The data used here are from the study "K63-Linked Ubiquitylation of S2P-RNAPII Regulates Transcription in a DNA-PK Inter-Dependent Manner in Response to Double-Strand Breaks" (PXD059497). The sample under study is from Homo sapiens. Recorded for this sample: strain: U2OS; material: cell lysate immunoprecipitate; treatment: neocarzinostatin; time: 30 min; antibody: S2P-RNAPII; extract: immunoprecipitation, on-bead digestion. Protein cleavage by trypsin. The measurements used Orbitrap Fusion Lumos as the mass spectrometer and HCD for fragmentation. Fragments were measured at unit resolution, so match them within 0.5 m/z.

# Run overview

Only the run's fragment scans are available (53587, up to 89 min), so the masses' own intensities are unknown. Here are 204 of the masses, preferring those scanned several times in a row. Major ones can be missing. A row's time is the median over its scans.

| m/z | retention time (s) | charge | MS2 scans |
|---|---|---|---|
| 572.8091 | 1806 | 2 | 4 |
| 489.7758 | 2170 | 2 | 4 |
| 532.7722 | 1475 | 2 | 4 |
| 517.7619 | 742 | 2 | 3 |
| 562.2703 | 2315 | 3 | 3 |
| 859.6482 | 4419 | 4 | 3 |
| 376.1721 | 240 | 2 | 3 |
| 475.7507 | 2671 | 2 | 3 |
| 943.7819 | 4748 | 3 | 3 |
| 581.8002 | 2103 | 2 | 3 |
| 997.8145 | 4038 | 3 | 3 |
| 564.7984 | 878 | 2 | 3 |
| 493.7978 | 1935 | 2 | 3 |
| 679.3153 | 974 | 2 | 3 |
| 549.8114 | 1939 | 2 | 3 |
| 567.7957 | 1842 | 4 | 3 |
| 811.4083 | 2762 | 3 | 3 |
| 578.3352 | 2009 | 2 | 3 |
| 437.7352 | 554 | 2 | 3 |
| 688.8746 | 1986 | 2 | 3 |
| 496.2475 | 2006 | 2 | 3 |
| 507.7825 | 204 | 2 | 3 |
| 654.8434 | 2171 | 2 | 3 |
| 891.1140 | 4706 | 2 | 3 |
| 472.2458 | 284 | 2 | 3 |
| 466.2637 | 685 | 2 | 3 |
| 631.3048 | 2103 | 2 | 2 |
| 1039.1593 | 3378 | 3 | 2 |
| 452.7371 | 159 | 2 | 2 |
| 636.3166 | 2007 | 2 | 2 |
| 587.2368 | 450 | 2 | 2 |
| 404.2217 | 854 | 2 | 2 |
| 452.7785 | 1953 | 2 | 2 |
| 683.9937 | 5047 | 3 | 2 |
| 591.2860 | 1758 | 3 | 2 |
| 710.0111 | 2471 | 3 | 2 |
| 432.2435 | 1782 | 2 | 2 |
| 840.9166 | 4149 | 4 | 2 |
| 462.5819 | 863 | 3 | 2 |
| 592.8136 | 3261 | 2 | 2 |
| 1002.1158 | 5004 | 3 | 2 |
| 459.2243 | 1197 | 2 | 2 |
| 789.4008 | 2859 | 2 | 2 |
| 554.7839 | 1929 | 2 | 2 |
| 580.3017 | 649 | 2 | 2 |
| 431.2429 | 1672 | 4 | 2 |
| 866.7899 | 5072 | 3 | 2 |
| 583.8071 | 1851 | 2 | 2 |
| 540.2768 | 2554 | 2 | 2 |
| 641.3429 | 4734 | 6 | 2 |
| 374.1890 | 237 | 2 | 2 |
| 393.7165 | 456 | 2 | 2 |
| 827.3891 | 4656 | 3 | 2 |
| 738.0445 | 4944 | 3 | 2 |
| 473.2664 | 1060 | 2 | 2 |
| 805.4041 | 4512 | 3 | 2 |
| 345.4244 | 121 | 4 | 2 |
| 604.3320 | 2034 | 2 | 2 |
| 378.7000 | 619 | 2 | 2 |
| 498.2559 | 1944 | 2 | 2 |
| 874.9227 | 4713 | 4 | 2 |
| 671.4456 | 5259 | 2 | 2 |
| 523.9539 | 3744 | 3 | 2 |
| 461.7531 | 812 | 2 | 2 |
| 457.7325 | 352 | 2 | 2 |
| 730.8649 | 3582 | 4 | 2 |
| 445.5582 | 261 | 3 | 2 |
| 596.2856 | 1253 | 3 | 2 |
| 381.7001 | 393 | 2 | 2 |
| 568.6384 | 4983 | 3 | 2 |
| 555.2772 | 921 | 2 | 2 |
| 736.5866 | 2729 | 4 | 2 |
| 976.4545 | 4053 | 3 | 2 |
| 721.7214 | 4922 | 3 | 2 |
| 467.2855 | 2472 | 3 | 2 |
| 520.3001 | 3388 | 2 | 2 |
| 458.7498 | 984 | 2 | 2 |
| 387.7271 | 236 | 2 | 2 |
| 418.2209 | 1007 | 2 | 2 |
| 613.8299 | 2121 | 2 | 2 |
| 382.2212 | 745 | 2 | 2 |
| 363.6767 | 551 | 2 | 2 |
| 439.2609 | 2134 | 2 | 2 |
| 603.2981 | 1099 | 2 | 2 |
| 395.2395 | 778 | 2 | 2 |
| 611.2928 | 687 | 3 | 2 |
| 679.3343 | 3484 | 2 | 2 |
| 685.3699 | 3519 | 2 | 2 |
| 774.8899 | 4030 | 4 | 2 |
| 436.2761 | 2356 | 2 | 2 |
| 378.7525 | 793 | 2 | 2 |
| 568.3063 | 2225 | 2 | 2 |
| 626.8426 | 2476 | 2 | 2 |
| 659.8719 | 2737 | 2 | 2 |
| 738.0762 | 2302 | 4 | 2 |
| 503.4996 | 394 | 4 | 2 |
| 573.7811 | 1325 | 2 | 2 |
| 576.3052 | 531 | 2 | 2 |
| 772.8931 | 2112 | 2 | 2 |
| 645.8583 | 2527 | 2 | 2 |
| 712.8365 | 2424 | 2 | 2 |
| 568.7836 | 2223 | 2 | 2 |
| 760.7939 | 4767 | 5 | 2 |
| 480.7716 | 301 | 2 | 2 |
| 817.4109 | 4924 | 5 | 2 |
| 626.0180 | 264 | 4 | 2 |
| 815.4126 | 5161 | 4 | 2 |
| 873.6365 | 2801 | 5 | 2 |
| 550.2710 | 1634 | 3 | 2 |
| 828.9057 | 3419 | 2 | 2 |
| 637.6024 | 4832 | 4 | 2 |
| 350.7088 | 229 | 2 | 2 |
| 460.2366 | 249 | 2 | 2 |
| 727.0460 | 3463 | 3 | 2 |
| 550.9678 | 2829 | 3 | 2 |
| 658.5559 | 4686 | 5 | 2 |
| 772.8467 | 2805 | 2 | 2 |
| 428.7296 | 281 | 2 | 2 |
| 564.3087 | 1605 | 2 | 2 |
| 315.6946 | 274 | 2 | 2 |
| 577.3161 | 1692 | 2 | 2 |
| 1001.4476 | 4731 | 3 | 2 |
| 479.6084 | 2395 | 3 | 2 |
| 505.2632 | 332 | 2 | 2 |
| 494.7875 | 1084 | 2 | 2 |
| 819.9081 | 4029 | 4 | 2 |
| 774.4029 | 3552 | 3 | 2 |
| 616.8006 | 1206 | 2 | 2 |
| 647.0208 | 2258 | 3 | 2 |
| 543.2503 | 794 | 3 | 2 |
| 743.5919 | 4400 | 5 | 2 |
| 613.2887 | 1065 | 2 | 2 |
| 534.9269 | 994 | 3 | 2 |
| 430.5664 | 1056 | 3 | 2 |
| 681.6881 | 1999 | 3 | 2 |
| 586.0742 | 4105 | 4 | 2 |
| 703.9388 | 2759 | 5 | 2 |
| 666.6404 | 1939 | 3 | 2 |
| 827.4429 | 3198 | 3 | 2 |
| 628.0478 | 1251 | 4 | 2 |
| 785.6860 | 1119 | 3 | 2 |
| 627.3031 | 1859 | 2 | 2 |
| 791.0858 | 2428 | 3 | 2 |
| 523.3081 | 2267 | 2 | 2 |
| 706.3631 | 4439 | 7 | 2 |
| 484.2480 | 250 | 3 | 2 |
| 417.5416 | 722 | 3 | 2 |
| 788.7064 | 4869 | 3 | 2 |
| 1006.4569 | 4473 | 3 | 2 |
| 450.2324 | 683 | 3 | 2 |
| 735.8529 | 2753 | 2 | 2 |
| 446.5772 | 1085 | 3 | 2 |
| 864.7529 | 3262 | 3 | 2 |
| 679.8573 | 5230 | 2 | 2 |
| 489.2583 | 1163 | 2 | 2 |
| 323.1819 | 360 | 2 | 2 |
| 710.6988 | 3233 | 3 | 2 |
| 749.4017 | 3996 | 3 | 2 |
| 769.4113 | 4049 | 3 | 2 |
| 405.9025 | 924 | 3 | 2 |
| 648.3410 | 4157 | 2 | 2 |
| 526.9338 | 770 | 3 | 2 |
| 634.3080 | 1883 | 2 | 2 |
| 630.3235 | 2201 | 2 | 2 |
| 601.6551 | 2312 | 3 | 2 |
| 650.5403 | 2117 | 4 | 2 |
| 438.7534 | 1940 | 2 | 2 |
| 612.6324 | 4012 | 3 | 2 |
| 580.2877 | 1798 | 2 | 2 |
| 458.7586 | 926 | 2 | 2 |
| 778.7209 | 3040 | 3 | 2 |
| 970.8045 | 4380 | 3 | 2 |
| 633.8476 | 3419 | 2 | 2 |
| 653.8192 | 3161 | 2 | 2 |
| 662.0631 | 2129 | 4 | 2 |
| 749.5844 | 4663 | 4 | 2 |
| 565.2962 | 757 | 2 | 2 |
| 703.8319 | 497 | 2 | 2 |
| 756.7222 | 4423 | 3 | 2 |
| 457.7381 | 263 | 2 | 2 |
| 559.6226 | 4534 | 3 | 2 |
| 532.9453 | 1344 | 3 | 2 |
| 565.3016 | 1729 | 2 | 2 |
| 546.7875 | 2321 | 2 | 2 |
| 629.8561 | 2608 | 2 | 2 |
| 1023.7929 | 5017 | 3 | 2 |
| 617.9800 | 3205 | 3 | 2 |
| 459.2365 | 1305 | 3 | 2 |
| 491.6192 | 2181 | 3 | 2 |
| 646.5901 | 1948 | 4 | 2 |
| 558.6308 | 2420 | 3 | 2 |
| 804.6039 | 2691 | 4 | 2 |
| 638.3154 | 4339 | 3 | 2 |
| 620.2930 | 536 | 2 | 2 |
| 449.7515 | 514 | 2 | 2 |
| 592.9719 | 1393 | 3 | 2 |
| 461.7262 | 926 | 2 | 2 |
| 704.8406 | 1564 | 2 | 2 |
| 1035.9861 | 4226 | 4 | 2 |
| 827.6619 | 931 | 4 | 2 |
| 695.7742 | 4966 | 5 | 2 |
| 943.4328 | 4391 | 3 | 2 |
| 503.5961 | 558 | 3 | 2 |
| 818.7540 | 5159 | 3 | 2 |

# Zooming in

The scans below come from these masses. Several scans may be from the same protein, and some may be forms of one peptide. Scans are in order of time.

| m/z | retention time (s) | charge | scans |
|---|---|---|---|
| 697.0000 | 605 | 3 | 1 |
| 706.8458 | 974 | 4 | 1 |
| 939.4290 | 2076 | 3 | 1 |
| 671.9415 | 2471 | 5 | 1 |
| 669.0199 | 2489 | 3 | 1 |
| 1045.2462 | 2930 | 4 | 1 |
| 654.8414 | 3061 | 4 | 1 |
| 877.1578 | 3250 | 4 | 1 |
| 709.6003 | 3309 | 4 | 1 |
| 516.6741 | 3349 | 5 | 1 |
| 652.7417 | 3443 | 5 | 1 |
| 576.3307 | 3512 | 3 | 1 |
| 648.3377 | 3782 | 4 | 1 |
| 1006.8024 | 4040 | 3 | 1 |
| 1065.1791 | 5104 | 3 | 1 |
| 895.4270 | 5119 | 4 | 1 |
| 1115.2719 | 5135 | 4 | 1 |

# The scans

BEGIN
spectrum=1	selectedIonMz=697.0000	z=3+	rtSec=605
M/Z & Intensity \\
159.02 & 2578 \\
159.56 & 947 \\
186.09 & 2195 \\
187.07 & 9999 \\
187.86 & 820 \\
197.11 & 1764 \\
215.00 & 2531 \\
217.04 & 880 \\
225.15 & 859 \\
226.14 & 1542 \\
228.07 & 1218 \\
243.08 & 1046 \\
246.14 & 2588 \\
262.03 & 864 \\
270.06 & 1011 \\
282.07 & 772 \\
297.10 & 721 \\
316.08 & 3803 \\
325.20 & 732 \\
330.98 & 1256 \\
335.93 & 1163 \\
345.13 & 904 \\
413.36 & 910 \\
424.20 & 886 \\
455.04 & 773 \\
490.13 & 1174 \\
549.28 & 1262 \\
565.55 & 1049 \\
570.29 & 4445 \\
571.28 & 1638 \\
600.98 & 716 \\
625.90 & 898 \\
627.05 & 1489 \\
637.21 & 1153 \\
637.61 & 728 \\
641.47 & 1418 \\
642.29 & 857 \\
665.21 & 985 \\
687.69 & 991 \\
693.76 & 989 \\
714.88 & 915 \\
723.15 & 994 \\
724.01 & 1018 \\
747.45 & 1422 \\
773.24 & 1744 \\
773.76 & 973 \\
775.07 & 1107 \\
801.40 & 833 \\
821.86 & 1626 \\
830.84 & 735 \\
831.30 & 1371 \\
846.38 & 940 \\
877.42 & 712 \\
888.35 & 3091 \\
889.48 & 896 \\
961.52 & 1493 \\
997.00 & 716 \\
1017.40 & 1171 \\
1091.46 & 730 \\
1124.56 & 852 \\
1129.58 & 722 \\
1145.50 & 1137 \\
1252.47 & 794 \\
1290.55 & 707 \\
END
First choice: GEEIDTGGGKQESC[+57.0215]APGAVVK, very strong
Ions assigned:
| m/z | ion |
|---|---|
| 246.14 | y2 |
| 345.13 | y3 |
| 570.29 | y6 |
| 641.47 | y7 |
| 801.40 | y8 |
| 888.35 | y9 |
| 1017.40 | y10 |
| 1145.50 | y11 |
| 637.21 | y12(2+) |
| 723.15 | y15(2+) |
| 773.24 | y16(2+) |
| 831.30 | y17(2+) |
| 187.07 | b2 |
| 316.08 | b3 |
| 821.86 | y17-H2O(2+) |
| 159.02 | a2 |
| 571.28 | y6 isotope |
| 889.48 | y9 isotope |

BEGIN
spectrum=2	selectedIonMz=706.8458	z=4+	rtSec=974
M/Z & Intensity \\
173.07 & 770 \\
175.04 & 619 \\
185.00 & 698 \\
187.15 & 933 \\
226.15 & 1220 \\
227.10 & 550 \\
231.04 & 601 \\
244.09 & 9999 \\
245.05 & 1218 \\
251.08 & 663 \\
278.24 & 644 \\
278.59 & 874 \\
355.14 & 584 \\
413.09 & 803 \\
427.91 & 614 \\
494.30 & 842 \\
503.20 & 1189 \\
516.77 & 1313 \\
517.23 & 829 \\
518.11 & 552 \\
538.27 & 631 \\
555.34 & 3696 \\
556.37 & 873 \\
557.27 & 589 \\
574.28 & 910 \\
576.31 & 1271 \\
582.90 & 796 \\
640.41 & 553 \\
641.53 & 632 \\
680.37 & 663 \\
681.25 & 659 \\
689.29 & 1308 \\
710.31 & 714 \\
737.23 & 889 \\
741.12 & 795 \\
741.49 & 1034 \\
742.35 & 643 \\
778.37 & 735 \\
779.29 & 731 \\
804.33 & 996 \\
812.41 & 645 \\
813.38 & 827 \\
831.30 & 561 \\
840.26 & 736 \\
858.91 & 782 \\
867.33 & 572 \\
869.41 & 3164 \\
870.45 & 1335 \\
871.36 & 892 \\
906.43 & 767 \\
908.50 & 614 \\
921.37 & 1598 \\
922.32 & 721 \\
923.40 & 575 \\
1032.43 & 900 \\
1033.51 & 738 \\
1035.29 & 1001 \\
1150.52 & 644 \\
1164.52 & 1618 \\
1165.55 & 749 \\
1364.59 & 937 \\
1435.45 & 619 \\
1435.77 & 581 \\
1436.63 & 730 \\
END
First choice: FKHLATGNYLAAEENPSYKGDASDPK via the M+1 peak, strong
Ions assigned:
| m/z | ion |
|---|---|
| 244.09 | y2 |
| 517.23 | y5 |
| 689.29 | y7 |
| 1164.52 | y11 |
| 582.90 | y11(2+) |
| 804.33 | y15(2+) |
| 1035.29 | y19(2+) |
| 413.09 | b3 |
| 869.41 | b8 |
| 1032.43 | b9 |
| 516.77 | b9(2+) |
| 226.15 | y2-H2O |
| 680.37 | b6-H2O |
| 870.45 | b8 isotope |
| 1033.51 | b9 isotope |
| 1165.55 | y11 isotope |

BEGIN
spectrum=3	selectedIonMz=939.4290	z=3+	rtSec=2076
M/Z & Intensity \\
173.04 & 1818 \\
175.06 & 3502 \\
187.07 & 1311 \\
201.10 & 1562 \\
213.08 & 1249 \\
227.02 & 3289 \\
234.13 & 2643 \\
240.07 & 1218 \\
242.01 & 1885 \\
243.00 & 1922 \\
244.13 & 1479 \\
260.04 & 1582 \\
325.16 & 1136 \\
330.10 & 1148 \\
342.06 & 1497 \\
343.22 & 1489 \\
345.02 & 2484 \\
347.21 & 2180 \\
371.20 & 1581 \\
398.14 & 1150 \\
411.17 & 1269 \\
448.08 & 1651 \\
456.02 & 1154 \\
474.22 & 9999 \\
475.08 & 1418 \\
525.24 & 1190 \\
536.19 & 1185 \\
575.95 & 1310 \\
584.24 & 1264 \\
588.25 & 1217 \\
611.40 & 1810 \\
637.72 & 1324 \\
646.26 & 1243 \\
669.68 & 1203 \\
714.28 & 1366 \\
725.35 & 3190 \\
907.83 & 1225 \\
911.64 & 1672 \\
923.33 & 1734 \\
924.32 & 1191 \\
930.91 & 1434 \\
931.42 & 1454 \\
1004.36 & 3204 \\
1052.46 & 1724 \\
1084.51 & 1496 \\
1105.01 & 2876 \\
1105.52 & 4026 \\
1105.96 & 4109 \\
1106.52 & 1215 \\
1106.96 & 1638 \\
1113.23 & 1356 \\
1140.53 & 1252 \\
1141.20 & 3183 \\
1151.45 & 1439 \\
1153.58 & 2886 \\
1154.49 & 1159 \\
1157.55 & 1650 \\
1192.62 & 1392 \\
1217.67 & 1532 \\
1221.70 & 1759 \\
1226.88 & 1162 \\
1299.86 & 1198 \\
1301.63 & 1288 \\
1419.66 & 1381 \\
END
First choice: IEEKLTPLPEDNSMNVDQDGDPSDR via the M+2 peak, strong; alternatively IEEKLTPLPEDN[+0.9840]SMNVDQDGDPSDR via the M+1 peak, very weak
Ions assigned for the leading candidate:
| m/z | ion |
|---|---|
| 175.06 | y1 |
| 474.22 | y4 |
| 646.26 | y6 |
| 1004.36 | y9 |
| 1217.67 | y11 |
| 243.00 | b2 |
| 714.28 | b6 |
| 575.95 | b10(2+) |
| 725.35 | b13-H2O(2+) or b13-NH3(2+) |
| 475.08 | y4 isotope |

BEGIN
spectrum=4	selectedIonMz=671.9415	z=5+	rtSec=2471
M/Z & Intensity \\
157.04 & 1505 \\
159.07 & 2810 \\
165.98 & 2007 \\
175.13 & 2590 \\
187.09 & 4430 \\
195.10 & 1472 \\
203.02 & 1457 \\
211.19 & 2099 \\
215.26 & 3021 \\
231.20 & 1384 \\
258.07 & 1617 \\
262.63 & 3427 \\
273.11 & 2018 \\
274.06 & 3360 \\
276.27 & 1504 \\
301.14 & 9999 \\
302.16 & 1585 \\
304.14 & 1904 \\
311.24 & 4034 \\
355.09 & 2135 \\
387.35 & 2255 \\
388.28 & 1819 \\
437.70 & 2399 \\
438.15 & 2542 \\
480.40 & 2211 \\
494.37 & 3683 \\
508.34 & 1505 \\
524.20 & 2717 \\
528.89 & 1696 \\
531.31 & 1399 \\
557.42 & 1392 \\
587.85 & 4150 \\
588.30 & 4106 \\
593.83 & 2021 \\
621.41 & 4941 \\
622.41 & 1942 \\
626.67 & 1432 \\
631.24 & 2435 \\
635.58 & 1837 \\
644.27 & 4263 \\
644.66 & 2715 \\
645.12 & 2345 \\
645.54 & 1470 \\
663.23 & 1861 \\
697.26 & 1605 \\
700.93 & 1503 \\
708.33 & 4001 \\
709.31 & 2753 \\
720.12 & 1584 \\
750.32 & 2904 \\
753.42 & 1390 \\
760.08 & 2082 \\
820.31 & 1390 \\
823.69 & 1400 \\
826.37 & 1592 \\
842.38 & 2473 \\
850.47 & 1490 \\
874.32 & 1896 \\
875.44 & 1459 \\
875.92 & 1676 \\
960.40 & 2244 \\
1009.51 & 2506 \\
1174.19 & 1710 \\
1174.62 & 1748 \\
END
First choice: YHHGNRAPQLLIAPFKEEDEWDSPHIVR via the M+1 peak, very strong
Ions assigned:
| m/z | ion |
|---|---|
| 175.13 | y1 |
| 274.06 | y2 |
| 387.35 | y3 |
| 524.20 | y4 |
| 262.63 | y4(2+) |
| 621.41 | y5 |
| 311.24 | y5(2+) |
| 708.33 | y6 |
| 1009.51 | y8 |
| 301.14 | b2 |
| 438.15 | b3 |
| 531.31 | b9(2+) |
| 1174.62 | b10 |
| 587.85 | b10(2+) |
| 644.27 | b11(2+) |
| 700.93 | b12(2+) |
| 157.04 | y1-H2O |
| 273.11 | a2 |
| 159.07 | immonium W |
| 622.41 | y5 isotope |

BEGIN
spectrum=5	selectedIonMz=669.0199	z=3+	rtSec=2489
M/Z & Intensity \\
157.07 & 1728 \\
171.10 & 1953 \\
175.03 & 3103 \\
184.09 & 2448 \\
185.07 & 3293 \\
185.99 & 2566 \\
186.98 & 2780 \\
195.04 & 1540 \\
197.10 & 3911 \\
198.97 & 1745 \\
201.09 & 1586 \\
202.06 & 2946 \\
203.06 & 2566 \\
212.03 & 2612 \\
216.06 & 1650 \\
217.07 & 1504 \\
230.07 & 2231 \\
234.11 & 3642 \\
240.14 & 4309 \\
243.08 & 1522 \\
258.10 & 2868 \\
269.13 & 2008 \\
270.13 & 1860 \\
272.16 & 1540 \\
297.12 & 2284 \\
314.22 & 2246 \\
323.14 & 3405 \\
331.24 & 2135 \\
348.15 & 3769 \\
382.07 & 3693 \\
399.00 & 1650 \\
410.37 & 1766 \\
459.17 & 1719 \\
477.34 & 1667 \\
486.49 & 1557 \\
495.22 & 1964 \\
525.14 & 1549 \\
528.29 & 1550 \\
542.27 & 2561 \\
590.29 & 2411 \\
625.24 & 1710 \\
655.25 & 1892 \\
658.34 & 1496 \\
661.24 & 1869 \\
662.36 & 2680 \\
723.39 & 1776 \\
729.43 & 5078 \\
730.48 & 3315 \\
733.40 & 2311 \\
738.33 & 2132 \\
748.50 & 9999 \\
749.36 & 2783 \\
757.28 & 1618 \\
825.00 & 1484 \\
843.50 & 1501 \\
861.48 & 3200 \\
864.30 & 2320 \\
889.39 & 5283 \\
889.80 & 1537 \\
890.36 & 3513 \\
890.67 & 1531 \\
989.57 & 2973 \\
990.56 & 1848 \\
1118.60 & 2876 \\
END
First choice: QTQSDLTIEKISALENSK, very strong
Ions assigned:
| m/z | ion |
|---|---|
| 234.11 | y2 |
| 348.15 | y3 |
| 477.34 | y4 |
| 590.29 | y5 |
| 661.24 | y6 |
| 748.50 | y7 |
| 861.48 | y8 |
| 989.57 | y9 |
| 495.22 | y9(2+) |
| 1118.60 | y10 |
| 723.39 | y13(2+) |
| 230.07 | b2 |
| 459.17 | y4-H2O |
| 843.50 | y8-H2O |
| 542.27 | b5-H2O |
| 202.06 | a2 |
| 749.36 | y7 isotope |
| 990.56 | y9 isotope |

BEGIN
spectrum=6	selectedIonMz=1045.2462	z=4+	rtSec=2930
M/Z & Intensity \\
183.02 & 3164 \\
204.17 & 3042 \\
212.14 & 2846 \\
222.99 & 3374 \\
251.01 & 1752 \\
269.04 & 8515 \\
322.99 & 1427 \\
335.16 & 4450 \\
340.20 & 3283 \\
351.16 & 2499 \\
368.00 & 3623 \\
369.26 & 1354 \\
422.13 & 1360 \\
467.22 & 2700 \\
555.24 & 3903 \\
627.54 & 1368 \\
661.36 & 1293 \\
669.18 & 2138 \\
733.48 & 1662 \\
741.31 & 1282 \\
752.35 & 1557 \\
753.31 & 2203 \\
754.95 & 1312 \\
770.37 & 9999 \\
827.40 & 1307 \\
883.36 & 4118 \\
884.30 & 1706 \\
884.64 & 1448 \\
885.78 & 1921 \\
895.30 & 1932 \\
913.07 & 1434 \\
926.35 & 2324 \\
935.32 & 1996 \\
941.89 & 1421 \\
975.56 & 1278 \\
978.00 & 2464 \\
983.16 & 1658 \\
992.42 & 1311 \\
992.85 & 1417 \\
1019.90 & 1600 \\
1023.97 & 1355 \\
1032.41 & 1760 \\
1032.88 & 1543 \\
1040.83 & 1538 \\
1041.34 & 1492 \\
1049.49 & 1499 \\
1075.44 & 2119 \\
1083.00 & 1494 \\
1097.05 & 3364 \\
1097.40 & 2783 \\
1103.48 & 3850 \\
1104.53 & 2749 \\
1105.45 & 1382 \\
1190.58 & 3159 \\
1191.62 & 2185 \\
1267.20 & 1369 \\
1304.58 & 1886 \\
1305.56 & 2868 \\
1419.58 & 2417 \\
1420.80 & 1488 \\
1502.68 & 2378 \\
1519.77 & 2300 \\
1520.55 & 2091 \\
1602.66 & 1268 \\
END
First choice: SYENKSGENQSVDKSDTIPIPNGVVTNNSGYITNGYMGK, very strong
Ions assigned:
| m/z | ion |
|---|---|
| 204.17 | y2 |
| 335.16 | y3 |
| 555.24 | y5 |
| 669.18 | y6 |
| 770.37 | y7 |
| 883.36 | y8 |
| 1103.48 | y10 |
| 1190.58 | y11 |
| 1304.58 | y12 |
| 1519.77 | y14 |
| 1267.20 | y36(3+) |
| 251.01 | b2 |
| 895.30 | b8 |
| 827.40 | b15(2+) |
| 935.32 | b17(2+) |
| 1097.05 | b20(2+) |
| 752.35 | y7-H2O |
| 753.31 | y7-NH3 |
| 1502.68 | y14-NH3 |
| 1305.56 | b12-H2O |
| 222.99 | a2 |
| 992.42 | b9-NH3 or b18(2+) |
| 884.30 | y8 isotope |
| 1104.53 | y10 isotope |
| 1191.62 | y11 isotope |

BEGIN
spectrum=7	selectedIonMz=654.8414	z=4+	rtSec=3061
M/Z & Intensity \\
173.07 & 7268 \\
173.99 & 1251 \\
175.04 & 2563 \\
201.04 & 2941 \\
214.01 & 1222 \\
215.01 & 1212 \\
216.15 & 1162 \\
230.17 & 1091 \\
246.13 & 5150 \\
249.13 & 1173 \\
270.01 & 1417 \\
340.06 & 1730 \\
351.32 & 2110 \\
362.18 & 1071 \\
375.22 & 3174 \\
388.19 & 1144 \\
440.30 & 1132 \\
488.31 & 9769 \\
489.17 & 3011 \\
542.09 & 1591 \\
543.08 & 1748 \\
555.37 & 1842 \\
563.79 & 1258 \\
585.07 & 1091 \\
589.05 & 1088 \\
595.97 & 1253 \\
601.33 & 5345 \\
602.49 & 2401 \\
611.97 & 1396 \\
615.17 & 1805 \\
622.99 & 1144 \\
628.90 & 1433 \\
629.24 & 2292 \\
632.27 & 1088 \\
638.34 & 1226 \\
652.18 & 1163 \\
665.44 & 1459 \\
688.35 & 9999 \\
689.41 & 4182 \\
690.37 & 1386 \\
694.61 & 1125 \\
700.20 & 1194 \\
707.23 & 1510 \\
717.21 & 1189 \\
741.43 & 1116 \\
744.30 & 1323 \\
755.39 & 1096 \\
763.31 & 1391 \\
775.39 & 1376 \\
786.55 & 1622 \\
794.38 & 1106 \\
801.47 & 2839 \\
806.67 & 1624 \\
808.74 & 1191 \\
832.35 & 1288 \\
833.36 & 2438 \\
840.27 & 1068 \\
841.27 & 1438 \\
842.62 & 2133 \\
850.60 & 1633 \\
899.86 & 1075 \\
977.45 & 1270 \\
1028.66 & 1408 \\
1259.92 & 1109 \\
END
First choice: VTKEMNEFIHKEQNSLSLLEAR, very strong
Ions assigned:
| m/z | ion |
|---|---|
| 175.04 | y1 |
| 246.13 | y2 |
| 375.22 | y3 |
| 488.31 | y4 |
| 601.33 | y5 |
| 688.35 | y6 |
| 801.47 | y7 |
| 694.61 | y12(2+) |
| 595.97 | y15(3+) |
| 201.04 | b2 |
| 832.35 | b7 |
| 615.17 | b10(2+) |
| 744.30 | b12(2+) |
| 440.30 | b4-H2O |
| 173.07 | a2 |
| 763.31 | y13(2+) or y19(3+) |
| 489.17 | y4 isotope |
| 602.49 | y5 isotope |
| 689.41 | y6 isotope |

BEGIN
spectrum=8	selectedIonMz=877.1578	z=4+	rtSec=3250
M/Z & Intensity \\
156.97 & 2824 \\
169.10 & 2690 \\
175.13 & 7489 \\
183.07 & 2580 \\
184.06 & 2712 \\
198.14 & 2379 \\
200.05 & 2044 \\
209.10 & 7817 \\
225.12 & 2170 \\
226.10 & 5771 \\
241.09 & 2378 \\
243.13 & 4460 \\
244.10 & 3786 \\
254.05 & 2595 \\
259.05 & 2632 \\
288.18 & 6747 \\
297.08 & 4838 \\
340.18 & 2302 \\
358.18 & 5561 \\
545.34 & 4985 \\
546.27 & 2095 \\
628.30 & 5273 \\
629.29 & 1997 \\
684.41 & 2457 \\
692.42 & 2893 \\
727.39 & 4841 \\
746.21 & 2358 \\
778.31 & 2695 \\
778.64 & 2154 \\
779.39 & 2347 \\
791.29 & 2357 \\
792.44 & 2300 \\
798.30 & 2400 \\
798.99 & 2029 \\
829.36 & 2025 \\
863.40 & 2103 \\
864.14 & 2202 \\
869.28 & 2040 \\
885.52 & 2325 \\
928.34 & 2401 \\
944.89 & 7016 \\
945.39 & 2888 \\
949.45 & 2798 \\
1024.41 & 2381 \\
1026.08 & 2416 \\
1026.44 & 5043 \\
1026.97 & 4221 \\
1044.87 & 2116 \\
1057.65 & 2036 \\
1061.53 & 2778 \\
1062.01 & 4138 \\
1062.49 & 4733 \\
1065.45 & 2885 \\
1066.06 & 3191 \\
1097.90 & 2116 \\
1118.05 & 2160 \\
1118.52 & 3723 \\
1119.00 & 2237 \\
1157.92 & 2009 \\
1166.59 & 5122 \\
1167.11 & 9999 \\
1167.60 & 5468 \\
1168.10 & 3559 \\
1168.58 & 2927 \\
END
First choice: SSAPAQEEEEDPLAYYEN[+0.9840]HTSQIEIVRQDR, very weak; alternatively SSAPAQEEEEDPLAYYENHTSQIEIVRQ[+0.9840]DR, very weak; alternatively SSAPAQEEEEDPLAYYENHTSQ[+0.9840]IEIVRQDR, very weak; alternatively SSAPAQEEEEDPLAYYENHTSQIEIVRQDR via the M+1 peak, very weak
Ions assigned for the leading candidate:
| m/z | ion |
|---|---|
| 175.13 | y1 |
| 798.99 | y13(2+) |
| 863.40 | y14(2+) |
| 944.89 | y15(2+) |
| 1026.44 | y16(2+) |
| 1062.49 | y17(2+) |
| 1118.52 | y18(2+) |
| 746.21 | y18(3+) |
| 1167.11 | y19(2+) |
| 778.64 | y19(3+) |
| 156.97 | b2-H2O or y1-H2O |

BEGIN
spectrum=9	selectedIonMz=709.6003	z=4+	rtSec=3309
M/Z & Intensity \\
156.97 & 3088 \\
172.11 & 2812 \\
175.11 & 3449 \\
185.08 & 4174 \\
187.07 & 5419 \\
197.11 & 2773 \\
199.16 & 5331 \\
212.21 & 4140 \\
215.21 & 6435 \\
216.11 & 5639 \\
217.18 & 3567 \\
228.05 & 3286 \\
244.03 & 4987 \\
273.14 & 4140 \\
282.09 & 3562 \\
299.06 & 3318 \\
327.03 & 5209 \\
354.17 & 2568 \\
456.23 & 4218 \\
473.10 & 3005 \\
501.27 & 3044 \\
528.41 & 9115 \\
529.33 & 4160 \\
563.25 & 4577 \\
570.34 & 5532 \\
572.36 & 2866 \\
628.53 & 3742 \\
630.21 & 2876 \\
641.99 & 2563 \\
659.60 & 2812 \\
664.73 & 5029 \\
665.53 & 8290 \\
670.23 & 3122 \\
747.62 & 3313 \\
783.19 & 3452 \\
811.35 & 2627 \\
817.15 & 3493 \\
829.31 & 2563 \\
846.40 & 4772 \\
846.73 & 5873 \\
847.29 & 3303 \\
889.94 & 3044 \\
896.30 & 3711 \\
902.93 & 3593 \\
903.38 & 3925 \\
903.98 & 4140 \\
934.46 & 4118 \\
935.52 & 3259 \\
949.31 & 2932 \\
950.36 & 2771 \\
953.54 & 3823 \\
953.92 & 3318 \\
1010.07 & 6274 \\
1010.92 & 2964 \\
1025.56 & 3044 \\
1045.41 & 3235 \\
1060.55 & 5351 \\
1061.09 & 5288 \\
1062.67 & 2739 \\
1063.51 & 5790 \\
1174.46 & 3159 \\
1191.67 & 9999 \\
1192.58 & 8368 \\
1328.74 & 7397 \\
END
First choice: TNGAENETLTLAEYHEQEEIFKLR, very strong
Ions assigned:
| m/z | ion |
|---|---|
| 175.11 | y1 |
| 563.25 | y4 |
| 934.46 | y7 |
| 1062.67 | y8 |
| 1191.67 | y9 |
| 1328.74 | y10 |
| 811.35 | y12(2+) |
| 846.73 | y13(2+) |
| 903.38 | y14(2+) |
| 953.54 | y15(2+) |
| 1010.07 | y16(2+) |
| 1060.55 | y17(2+) |
| 273.14 | b3 |
| 473.10 | b5 |
| 817.15 | b8 |
| 659.60 | y5-NH3 |
| 630.21 | y15-H2O(3+) |
| 1192.58 | y9 isotope |

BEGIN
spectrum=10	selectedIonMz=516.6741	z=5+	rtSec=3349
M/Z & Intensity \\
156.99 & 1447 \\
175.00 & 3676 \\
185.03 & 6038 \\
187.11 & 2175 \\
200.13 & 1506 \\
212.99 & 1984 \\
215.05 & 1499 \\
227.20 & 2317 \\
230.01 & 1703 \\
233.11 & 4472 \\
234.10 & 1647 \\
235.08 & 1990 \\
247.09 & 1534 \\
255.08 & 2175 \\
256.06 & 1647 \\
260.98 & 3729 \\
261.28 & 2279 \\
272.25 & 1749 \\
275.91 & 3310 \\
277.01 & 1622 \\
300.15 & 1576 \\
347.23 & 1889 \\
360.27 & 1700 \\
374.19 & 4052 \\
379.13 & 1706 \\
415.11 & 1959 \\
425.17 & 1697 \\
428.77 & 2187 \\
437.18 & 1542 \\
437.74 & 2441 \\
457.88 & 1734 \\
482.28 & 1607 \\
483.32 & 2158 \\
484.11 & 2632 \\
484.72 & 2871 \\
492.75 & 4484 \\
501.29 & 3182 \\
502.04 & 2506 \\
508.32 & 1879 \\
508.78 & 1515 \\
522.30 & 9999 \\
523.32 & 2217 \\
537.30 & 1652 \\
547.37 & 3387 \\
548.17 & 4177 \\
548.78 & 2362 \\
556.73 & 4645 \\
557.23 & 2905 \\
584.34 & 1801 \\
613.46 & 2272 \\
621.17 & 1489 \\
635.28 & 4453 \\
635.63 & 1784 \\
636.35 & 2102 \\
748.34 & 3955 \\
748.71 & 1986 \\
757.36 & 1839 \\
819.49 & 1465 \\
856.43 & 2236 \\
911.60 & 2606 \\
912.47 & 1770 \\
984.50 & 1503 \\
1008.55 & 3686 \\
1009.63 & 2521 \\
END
First choice: KEDRIDVQQLAC[+57.0215]DPYLLPHIR, very strong
Ions assigned:
| m/z | ion |
|---|---|
| 175.00 | y1 |
| 425.17 | y3 |
| 522.30 | y4 |
| 635.28 | y5 |
| 748.34 | y6 |
| 911.60 | y7 |
| 1008.55 | y8 |
| 187.11 | b3(2+) |
| 757.36 | b6 |
| 379.13 | b6(2+) |
| 856.43 | b7 |
| 984.50 | b8 |
| 492.75 | b8(2+) |
| 556.73 | b9(2+) |
| 613.46 | b10(2+) |
| 156.99 | y1-H2O |
| 230.01 | a2 |
| 428.77 | b7(2+) or y10(3+) |
| 523.32 | y4 isotope |
| 912.47 | y7 isotope |
| 1009.63 | y8 isotope |

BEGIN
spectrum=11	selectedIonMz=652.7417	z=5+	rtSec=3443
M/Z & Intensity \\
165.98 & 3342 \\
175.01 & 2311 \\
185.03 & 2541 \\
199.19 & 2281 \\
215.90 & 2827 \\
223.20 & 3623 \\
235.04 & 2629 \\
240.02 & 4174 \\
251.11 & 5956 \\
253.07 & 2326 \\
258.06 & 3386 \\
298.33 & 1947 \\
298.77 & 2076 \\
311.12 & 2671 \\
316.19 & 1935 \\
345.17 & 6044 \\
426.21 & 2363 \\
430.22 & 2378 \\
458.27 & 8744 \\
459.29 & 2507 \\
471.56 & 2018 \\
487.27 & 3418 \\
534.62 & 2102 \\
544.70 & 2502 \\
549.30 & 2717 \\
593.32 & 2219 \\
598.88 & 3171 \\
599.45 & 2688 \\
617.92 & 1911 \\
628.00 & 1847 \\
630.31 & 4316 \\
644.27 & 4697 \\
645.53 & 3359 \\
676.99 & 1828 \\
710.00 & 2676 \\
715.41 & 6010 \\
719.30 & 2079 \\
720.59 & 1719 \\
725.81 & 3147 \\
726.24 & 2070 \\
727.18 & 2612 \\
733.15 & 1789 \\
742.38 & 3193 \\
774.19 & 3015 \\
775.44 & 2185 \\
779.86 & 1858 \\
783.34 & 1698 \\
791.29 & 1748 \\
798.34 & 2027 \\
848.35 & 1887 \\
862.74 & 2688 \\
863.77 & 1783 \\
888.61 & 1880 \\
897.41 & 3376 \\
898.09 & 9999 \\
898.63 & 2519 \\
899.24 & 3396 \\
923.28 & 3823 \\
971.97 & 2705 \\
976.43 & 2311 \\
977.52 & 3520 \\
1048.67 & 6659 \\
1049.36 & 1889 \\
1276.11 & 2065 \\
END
First choice: IHNEDNSQFKDHPTLNDRYLLLHLLGR via the M+1 peak, very strong
Ions assigned:
| m/z | ion |
|---|---|
| 175.01 | y1 |
| 345.17 | y3 |
| 458.27 | y4 |
| 298.33 | y5(2+) |
| 798.34 | y13(2+) |
| 897.41 | y15(2+) |
| 598.88 | y15(3+) |
| 725.81 | y18(3+) |
| 1049.36 | y26(3+) |
| 251.11 | b2 |
| 1276.11 | b21(2+) |
| 223.20 | a2 |
| 549.30 | y9(2+) or b14-H2O(3+) |
| 459.29 | y4 isotope |

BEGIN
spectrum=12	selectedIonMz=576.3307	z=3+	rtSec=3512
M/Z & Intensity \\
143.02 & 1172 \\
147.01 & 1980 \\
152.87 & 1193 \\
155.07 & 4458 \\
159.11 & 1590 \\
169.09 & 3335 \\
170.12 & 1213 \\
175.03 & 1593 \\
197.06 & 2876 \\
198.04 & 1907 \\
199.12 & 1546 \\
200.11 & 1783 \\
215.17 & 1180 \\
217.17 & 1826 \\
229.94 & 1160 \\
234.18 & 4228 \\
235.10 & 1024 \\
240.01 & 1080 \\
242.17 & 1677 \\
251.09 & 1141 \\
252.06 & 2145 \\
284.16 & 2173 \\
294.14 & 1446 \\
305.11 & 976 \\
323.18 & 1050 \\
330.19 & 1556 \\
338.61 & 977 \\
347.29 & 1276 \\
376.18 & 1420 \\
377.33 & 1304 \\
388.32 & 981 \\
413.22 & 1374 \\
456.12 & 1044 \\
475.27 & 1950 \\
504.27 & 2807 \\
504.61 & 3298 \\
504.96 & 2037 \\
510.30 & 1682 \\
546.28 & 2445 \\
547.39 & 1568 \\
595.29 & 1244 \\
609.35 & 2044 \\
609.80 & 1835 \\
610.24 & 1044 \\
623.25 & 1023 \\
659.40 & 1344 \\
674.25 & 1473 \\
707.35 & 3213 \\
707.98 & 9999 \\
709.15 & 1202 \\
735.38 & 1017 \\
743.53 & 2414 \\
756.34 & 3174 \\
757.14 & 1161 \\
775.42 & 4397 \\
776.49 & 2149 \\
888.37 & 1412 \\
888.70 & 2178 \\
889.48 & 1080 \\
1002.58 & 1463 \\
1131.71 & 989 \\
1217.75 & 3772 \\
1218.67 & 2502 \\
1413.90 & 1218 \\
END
First choice: unidentified

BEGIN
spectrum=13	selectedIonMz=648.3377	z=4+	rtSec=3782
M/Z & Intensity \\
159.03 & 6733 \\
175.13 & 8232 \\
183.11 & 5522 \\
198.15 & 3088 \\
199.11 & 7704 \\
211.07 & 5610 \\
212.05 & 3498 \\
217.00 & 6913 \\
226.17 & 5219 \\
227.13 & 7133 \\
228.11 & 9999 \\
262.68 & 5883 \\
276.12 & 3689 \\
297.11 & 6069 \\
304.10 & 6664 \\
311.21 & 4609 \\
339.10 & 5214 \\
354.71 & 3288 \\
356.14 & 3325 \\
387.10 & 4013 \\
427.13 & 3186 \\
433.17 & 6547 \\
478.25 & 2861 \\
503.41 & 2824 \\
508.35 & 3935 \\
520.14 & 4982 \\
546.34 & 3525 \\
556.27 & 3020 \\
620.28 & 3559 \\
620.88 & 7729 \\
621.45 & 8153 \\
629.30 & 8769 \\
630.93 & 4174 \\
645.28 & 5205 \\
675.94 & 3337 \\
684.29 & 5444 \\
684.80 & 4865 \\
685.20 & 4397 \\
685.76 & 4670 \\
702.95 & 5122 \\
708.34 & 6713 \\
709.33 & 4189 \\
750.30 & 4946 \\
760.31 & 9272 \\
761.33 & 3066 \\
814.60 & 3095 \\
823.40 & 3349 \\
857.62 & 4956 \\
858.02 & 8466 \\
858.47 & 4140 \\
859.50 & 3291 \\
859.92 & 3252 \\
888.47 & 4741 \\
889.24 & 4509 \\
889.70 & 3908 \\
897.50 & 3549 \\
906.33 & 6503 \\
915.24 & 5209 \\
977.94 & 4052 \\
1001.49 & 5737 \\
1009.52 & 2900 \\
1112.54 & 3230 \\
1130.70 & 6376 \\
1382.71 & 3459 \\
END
First choice: APQLLIAPFKEEDEWDSPHIVR, strong
Ions assigned:
| m/z | ion |
|---|---|
| 175.13 | y1 |
| 387.10 | y3 |
| 621.45 | y5 |
| 708.34 | y6 |
| 823.40 | y7 |
| 1009.52 | y8 |
| 1382.71 | y11 |
| 977.94 | y16(2+) |
| 297.11 | b3 |
| 159.03 | immonium W |

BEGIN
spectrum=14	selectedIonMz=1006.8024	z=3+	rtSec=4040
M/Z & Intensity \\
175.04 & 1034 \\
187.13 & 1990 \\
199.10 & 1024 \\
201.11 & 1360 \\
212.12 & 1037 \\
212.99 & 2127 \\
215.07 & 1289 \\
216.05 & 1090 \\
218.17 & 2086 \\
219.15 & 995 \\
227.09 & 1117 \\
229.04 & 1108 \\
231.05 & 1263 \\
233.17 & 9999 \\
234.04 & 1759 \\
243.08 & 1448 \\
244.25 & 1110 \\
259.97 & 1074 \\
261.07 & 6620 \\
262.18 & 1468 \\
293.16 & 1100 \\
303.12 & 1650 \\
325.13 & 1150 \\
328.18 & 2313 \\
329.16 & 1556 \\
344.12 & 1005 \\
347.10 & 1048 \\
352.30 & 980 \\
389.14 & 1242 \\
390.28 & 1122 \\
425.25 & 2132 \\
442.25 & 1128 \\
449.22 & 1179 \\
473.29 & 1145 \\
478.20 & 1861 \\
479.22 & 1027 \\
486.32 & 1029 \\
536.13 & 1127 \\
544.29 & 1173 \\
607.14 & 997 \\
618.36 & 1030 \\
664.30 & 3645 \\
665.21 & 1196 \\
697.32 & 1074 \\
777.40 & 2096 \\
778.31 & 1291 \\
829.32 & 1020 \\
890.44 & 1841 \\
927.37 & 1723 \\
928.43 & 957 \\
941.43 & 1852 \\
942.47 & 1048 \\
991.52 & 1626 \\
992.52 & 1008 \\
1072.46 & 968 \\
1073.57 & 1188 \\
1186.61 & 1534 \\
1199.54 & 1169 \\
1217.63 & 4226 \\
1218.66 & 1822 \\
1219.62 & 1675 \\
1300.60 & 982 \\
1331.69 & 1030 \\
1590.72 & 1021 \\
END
First choice: FLETYC[+57.0215]VEEEKTSANPETLLGEMEAK, very strong
Ions assigned:
| m/z | ion |
|---|---|
| 218.17 | y2 |
| 347.10 | y3 |
| 478.20 | y4 |
| 607.14 | y5 |
| 664.30 | y6 |
| 777.40 | y7 |
| 890.44 | y8 |
| 991.52 | y9 |
| 1217.63 | y11 |
| 1331.69 | y12 |
| 1590.72 | y15 |
| 261.07 | b2 |
| 1300.60 | b10 |
| 201.11 | y2-NH3 |
| 243.08 | b2-H2O |
| 473.29 | b4-H2O |
| 233.17 | a2 |
| 665.21 | y6 isotope |
| 778.31 | y7 isotope |
| 992.52 | y9 isotope |
| 1218.66 | y11 isotope |

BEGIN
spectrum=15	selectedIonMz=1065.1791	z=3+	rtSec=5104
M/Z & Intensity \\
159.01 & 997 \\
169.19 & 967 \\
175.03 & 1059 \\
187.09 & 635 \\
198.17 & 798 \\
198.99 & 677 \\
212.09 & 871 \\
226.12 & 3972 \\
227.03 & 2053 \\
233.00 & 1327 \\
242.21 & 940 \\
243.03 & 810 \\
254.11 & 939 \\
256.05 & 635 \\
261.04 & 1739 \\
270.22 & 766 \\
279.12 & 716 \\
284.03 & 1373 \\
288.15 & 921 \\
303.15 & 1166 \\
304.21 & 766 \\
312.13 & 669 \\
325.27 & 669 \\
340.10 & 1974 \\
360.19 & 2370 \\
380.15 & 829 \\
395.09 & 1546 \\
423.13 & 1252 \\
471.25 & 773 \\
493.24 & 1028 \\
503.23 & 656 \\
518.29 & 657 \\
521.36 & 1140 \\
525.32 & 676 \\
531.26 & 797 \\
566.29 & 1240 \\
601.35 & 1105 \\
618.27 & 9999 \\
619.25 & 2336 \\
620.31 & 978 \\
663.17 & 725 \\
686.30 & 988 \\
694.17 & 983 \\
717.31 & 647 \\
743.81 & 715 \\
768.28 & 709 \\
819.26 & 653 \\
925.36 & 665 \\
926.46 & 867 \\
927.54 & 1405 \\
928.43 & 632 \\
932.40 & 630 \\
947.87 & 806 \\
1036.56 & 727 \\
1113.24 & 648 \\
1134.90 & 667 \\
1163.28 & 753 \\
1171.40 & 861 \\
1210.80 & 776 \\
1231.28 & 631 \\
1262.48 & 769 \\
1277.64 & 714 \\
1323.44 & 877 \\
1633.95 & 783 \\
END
First choice: WTYDPYVPEPVPWLKSEISSTVPQGGME via the M+1 peak, strong
Ions assigned:
| m/z | ion |
|---|---|
| 279.12 | y2 |
| 521.36 | y5 |
| 618.27 | y6 |
| 717.31 | y7 |
| 1134.90 | y21(2+) |
| 288.15 | b2 |
| 226.12 | b3(2+) |
| 566.29 | b4 |
| 663.17 | b5 |
| 925.36 | b7 |
| 261.04 | y2-H2O |
| 503.23 | y5-H2O |
| 601.35 | y6-NH3 |
| 270.22 | b2-H2O |
| 927.54 | b15-H2O(2+) |
| 423.13 | a3 |
| 159.01 | immonium W |
| 619.25 | y6 isotope |

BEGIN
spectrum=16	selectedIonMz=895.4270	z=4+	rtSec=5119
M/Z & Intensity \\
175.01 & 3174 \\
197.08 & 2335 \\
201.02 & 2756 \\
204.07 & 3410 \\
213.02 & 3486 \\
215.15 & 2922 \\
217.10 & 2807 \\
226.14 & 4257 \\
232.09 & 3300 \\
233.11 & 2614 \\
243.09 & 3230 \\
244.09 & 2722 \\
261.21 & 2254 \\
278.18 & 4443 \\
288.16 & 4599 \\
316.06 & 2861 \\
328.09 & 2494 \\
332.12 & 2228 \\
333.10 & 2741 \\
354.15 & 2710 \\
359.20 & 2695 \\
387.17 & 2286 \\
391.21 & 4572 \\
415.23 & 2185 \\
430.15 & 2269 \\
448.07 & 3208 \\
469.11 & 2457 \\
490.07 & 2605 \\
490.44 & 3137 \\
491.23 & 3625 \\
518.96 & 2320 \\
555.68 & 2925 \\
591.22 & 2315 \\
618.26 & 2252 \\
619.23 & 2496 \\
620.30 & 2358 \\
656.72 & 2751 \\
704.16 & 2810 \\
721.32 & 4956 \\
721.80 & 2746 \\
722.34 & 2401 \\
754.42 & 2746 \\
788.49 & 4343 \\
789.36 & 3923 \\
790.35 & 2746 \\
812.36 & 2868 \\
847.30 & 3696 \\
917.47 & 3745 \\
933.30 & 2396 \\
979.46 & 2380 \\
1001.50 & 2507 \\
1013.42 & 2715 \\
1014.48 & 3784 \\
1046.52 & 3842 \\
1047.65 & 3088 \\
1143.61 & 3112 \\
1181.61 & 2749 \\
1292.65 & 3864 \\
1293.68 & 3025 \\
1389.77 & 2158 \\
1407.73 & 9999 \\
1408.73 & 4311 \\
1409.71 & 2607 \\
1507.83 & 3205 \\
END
First choice: GIKPQKDPDMAMEIC[+57.0215]ATDAVDDMEEGLKVLMK, very strong
Ions assigned:
| m/z | ion |
|---|---|
| 278.18 | y2 |
| 391.21 | y3 |
| 618.26 | y5 |
| 788.49 | y7 |
| 917.47 | y8 |
| 1046.52 | y9 |
| 1292.65 | y11 |
| 1407.73 | y12 |
| 933.30 | y17(2+) |
| 979.46 | b9 |
| 555.68 | b10(2+) |
| 1181.61 | b11 |
| 591.22 | b11(2+) |
| 656.72 | b12(2+) |
| 721.32 | b13(2+) |
| 1001.50 | b18(2+) |
| 261.21 | y2-NH3 |
| 490.44 | y4 or b9(2+) |
| 1013.42 | y18(2+) or y27-H2O(3+) |
| 1047.65 | y9 isotope |
| 1293.68 | y11 isotope |
| 1408.73 | y12 isotope |

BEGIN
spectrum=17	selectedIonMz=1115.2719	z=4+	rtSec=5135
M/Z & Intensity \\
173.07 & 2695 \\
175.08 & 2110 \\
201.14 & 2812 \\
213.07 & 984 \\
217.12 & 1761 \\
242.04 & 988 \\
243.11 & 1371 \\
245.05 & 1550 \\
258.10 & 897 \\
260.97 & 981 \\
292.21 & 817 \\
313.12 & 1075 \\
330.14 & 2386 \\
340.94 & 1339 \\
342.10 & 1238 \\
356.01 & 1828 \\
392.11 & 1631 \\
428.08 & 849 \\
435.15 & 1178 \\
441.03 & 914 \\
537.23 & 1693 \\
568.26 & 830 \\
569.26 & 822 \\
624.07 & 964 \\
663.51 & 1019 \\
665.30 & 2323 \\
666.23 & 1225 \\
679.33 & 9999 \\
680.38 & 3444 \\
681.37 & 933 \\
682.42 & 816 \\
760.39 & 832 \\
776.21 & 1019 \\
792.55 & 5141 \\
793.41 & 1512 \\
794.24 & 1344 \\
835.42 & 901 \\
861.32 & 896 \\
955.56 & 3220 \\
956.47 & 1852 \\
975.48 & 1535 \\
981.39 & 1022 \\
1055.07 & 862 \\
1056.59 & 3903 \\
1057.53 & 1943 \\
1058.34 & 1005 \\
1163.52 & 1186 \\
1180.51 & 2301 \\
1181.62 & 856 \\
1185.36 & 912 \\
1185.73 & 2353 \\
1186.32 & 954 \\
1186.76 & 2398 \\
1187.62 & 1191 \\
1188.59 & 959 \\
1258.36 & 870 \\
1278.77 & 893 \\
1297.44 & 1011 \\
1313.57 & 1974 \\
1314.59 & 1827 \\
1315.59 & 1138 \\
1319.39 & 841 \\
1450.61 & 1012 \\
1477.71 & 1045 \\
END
First choice: SLEYC[+57.0215]STASIDSENPPDLNKIWSEPFYQETYLPYMIR via the M+1 peak, strong
Ions assigned:
| m/z | ion |
|---|---|
| 175.08 | y1 |
| 679.33 | y5 |
| 792.55 | y6 |
| 955.56 | y7 |
| 1056.59 | y8 |
| 1185.73 | y9 |
| 1313.57 | y10 |
| 1450.61 | y23(2+) |
| 201.14 | b2 |
| 330.14 | b3 |
| 173.07 | a2 |
| 981.39 | b9-H2O or b18-H2O(2+) |
| 680.38 | y5 isotope |
| 793.41 | y6 isotope |
| 956.47 | y7 isotope |
| 1057.53 | y8 isotope |

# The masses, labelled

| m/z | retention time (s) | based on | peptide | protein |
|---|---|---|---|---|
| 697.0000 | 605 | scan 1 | GEEIDTGGGKQESC[+57.0215]APGAVVK | UPF3A |
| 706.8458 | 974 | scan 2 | FKHLATGNYLAAEENPSYKGDASDPK via the M+1 peak | ITPR3 |
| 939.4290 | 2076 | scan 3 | IEEKLTPLPEDNSMNVDQDGDPSDR via the M+2 peak | PRKDC |
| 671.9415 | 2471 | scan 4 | YHHGNRAPQLLIAPFKEEDEWDSPHIVR via the M+1 peak | P4HA2 |
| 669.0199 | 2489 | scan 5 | QTQSDLTIEKISALENSK | TLK2 |
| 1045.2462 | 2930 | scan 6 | SYENKSGENQSVDKSDTIPIPNGVVTNNSGYITNGYMGK | NUFIP2 |
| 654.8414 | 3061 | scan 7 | VTKEMNEFIHKEQNSLSLLEAR | PNISR |
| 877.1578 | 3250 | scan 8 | SSAPAQEEEEDPLAYYEN[+0.9840]HTSQIEIVRQDR (modification uncertain) | ITPR3 |
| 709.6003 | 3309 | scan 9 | TNGAENETLTLAEYHEQEEIFKLR | a variant or close relative of TLK2 |
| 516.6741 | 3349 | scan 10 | KEDRIDVQQLAC[+57.0215]DPYLLPHIR | TLK2 |
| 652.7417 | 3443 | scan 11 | IHNEDNSQFKDHPTLNDRYLLLHLLGR via the M+1 peak | TLK2 |
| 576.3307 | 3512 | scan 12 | no label | - |
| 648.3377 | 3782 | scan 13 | APQLLIAPFKEEDEWDSPHIVR | P4HA2 |
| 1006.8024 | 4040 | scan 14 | FLETYC[+57.0215]VEEEKTSANPETLLGEMEAK | UPF3A |
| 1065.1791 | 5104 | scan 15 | WTYDPYVPEPVPWLKSEISSTVPQGGME via the M+1 peak | TSR1 |
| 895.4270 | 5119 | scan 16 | GIKPQKDPDMAMEIC[+57.0215]ATDAVDDMEEGLKVLMK | TSR1 |
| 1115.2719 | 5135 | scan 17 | SLEYC[+57.0215]STASIDSENPPDLNKIWSEPFYQETYLPYMIR via the M+1 peak | PRKDC |

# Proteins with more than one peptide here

- Scans 1 and 14: 2 peptides of Regulator of nonsense transcripts 3A (UPF3A, Q9H1J1). These scans cover residues 180-205 and 302-322 of its 476 residues.
- Scans 2 and 8: 2 peptides of Inositol 1,4,5-trisphosphate-gated calcium channel ITPR3 (ITPR3, Q14573). These scans cover residues 306-331 and 2102-2131 of its 2671 residues.
- Scans 3 and 17: 2 peptides of DNA-dependent protein kinase catalytic subunit (PRKDC, P78527). These scans cover residues 3010-3046 and 3193-3217 of its 4128 residues.
- Scans 4 and 13: 2 peptides of Prolyl 4-hydroxylase subunit alpha-2 (P4HA2, O15460). These scans cover residues 313-340 of its 535 residues.
- Scans 5, 9, 10 and 11: 4 peptides of Serine/threonine-protein kinase tousled-like 2 (TLK2, Q86UE8) or of its close relatives.
- Scans 15 and 16: 2 peptides of Pre-rRNA-processing protein TSR1 homolog (TSR1, Q2NL82). These scans cover residues 315-346 and 777-804 of its 804 residues.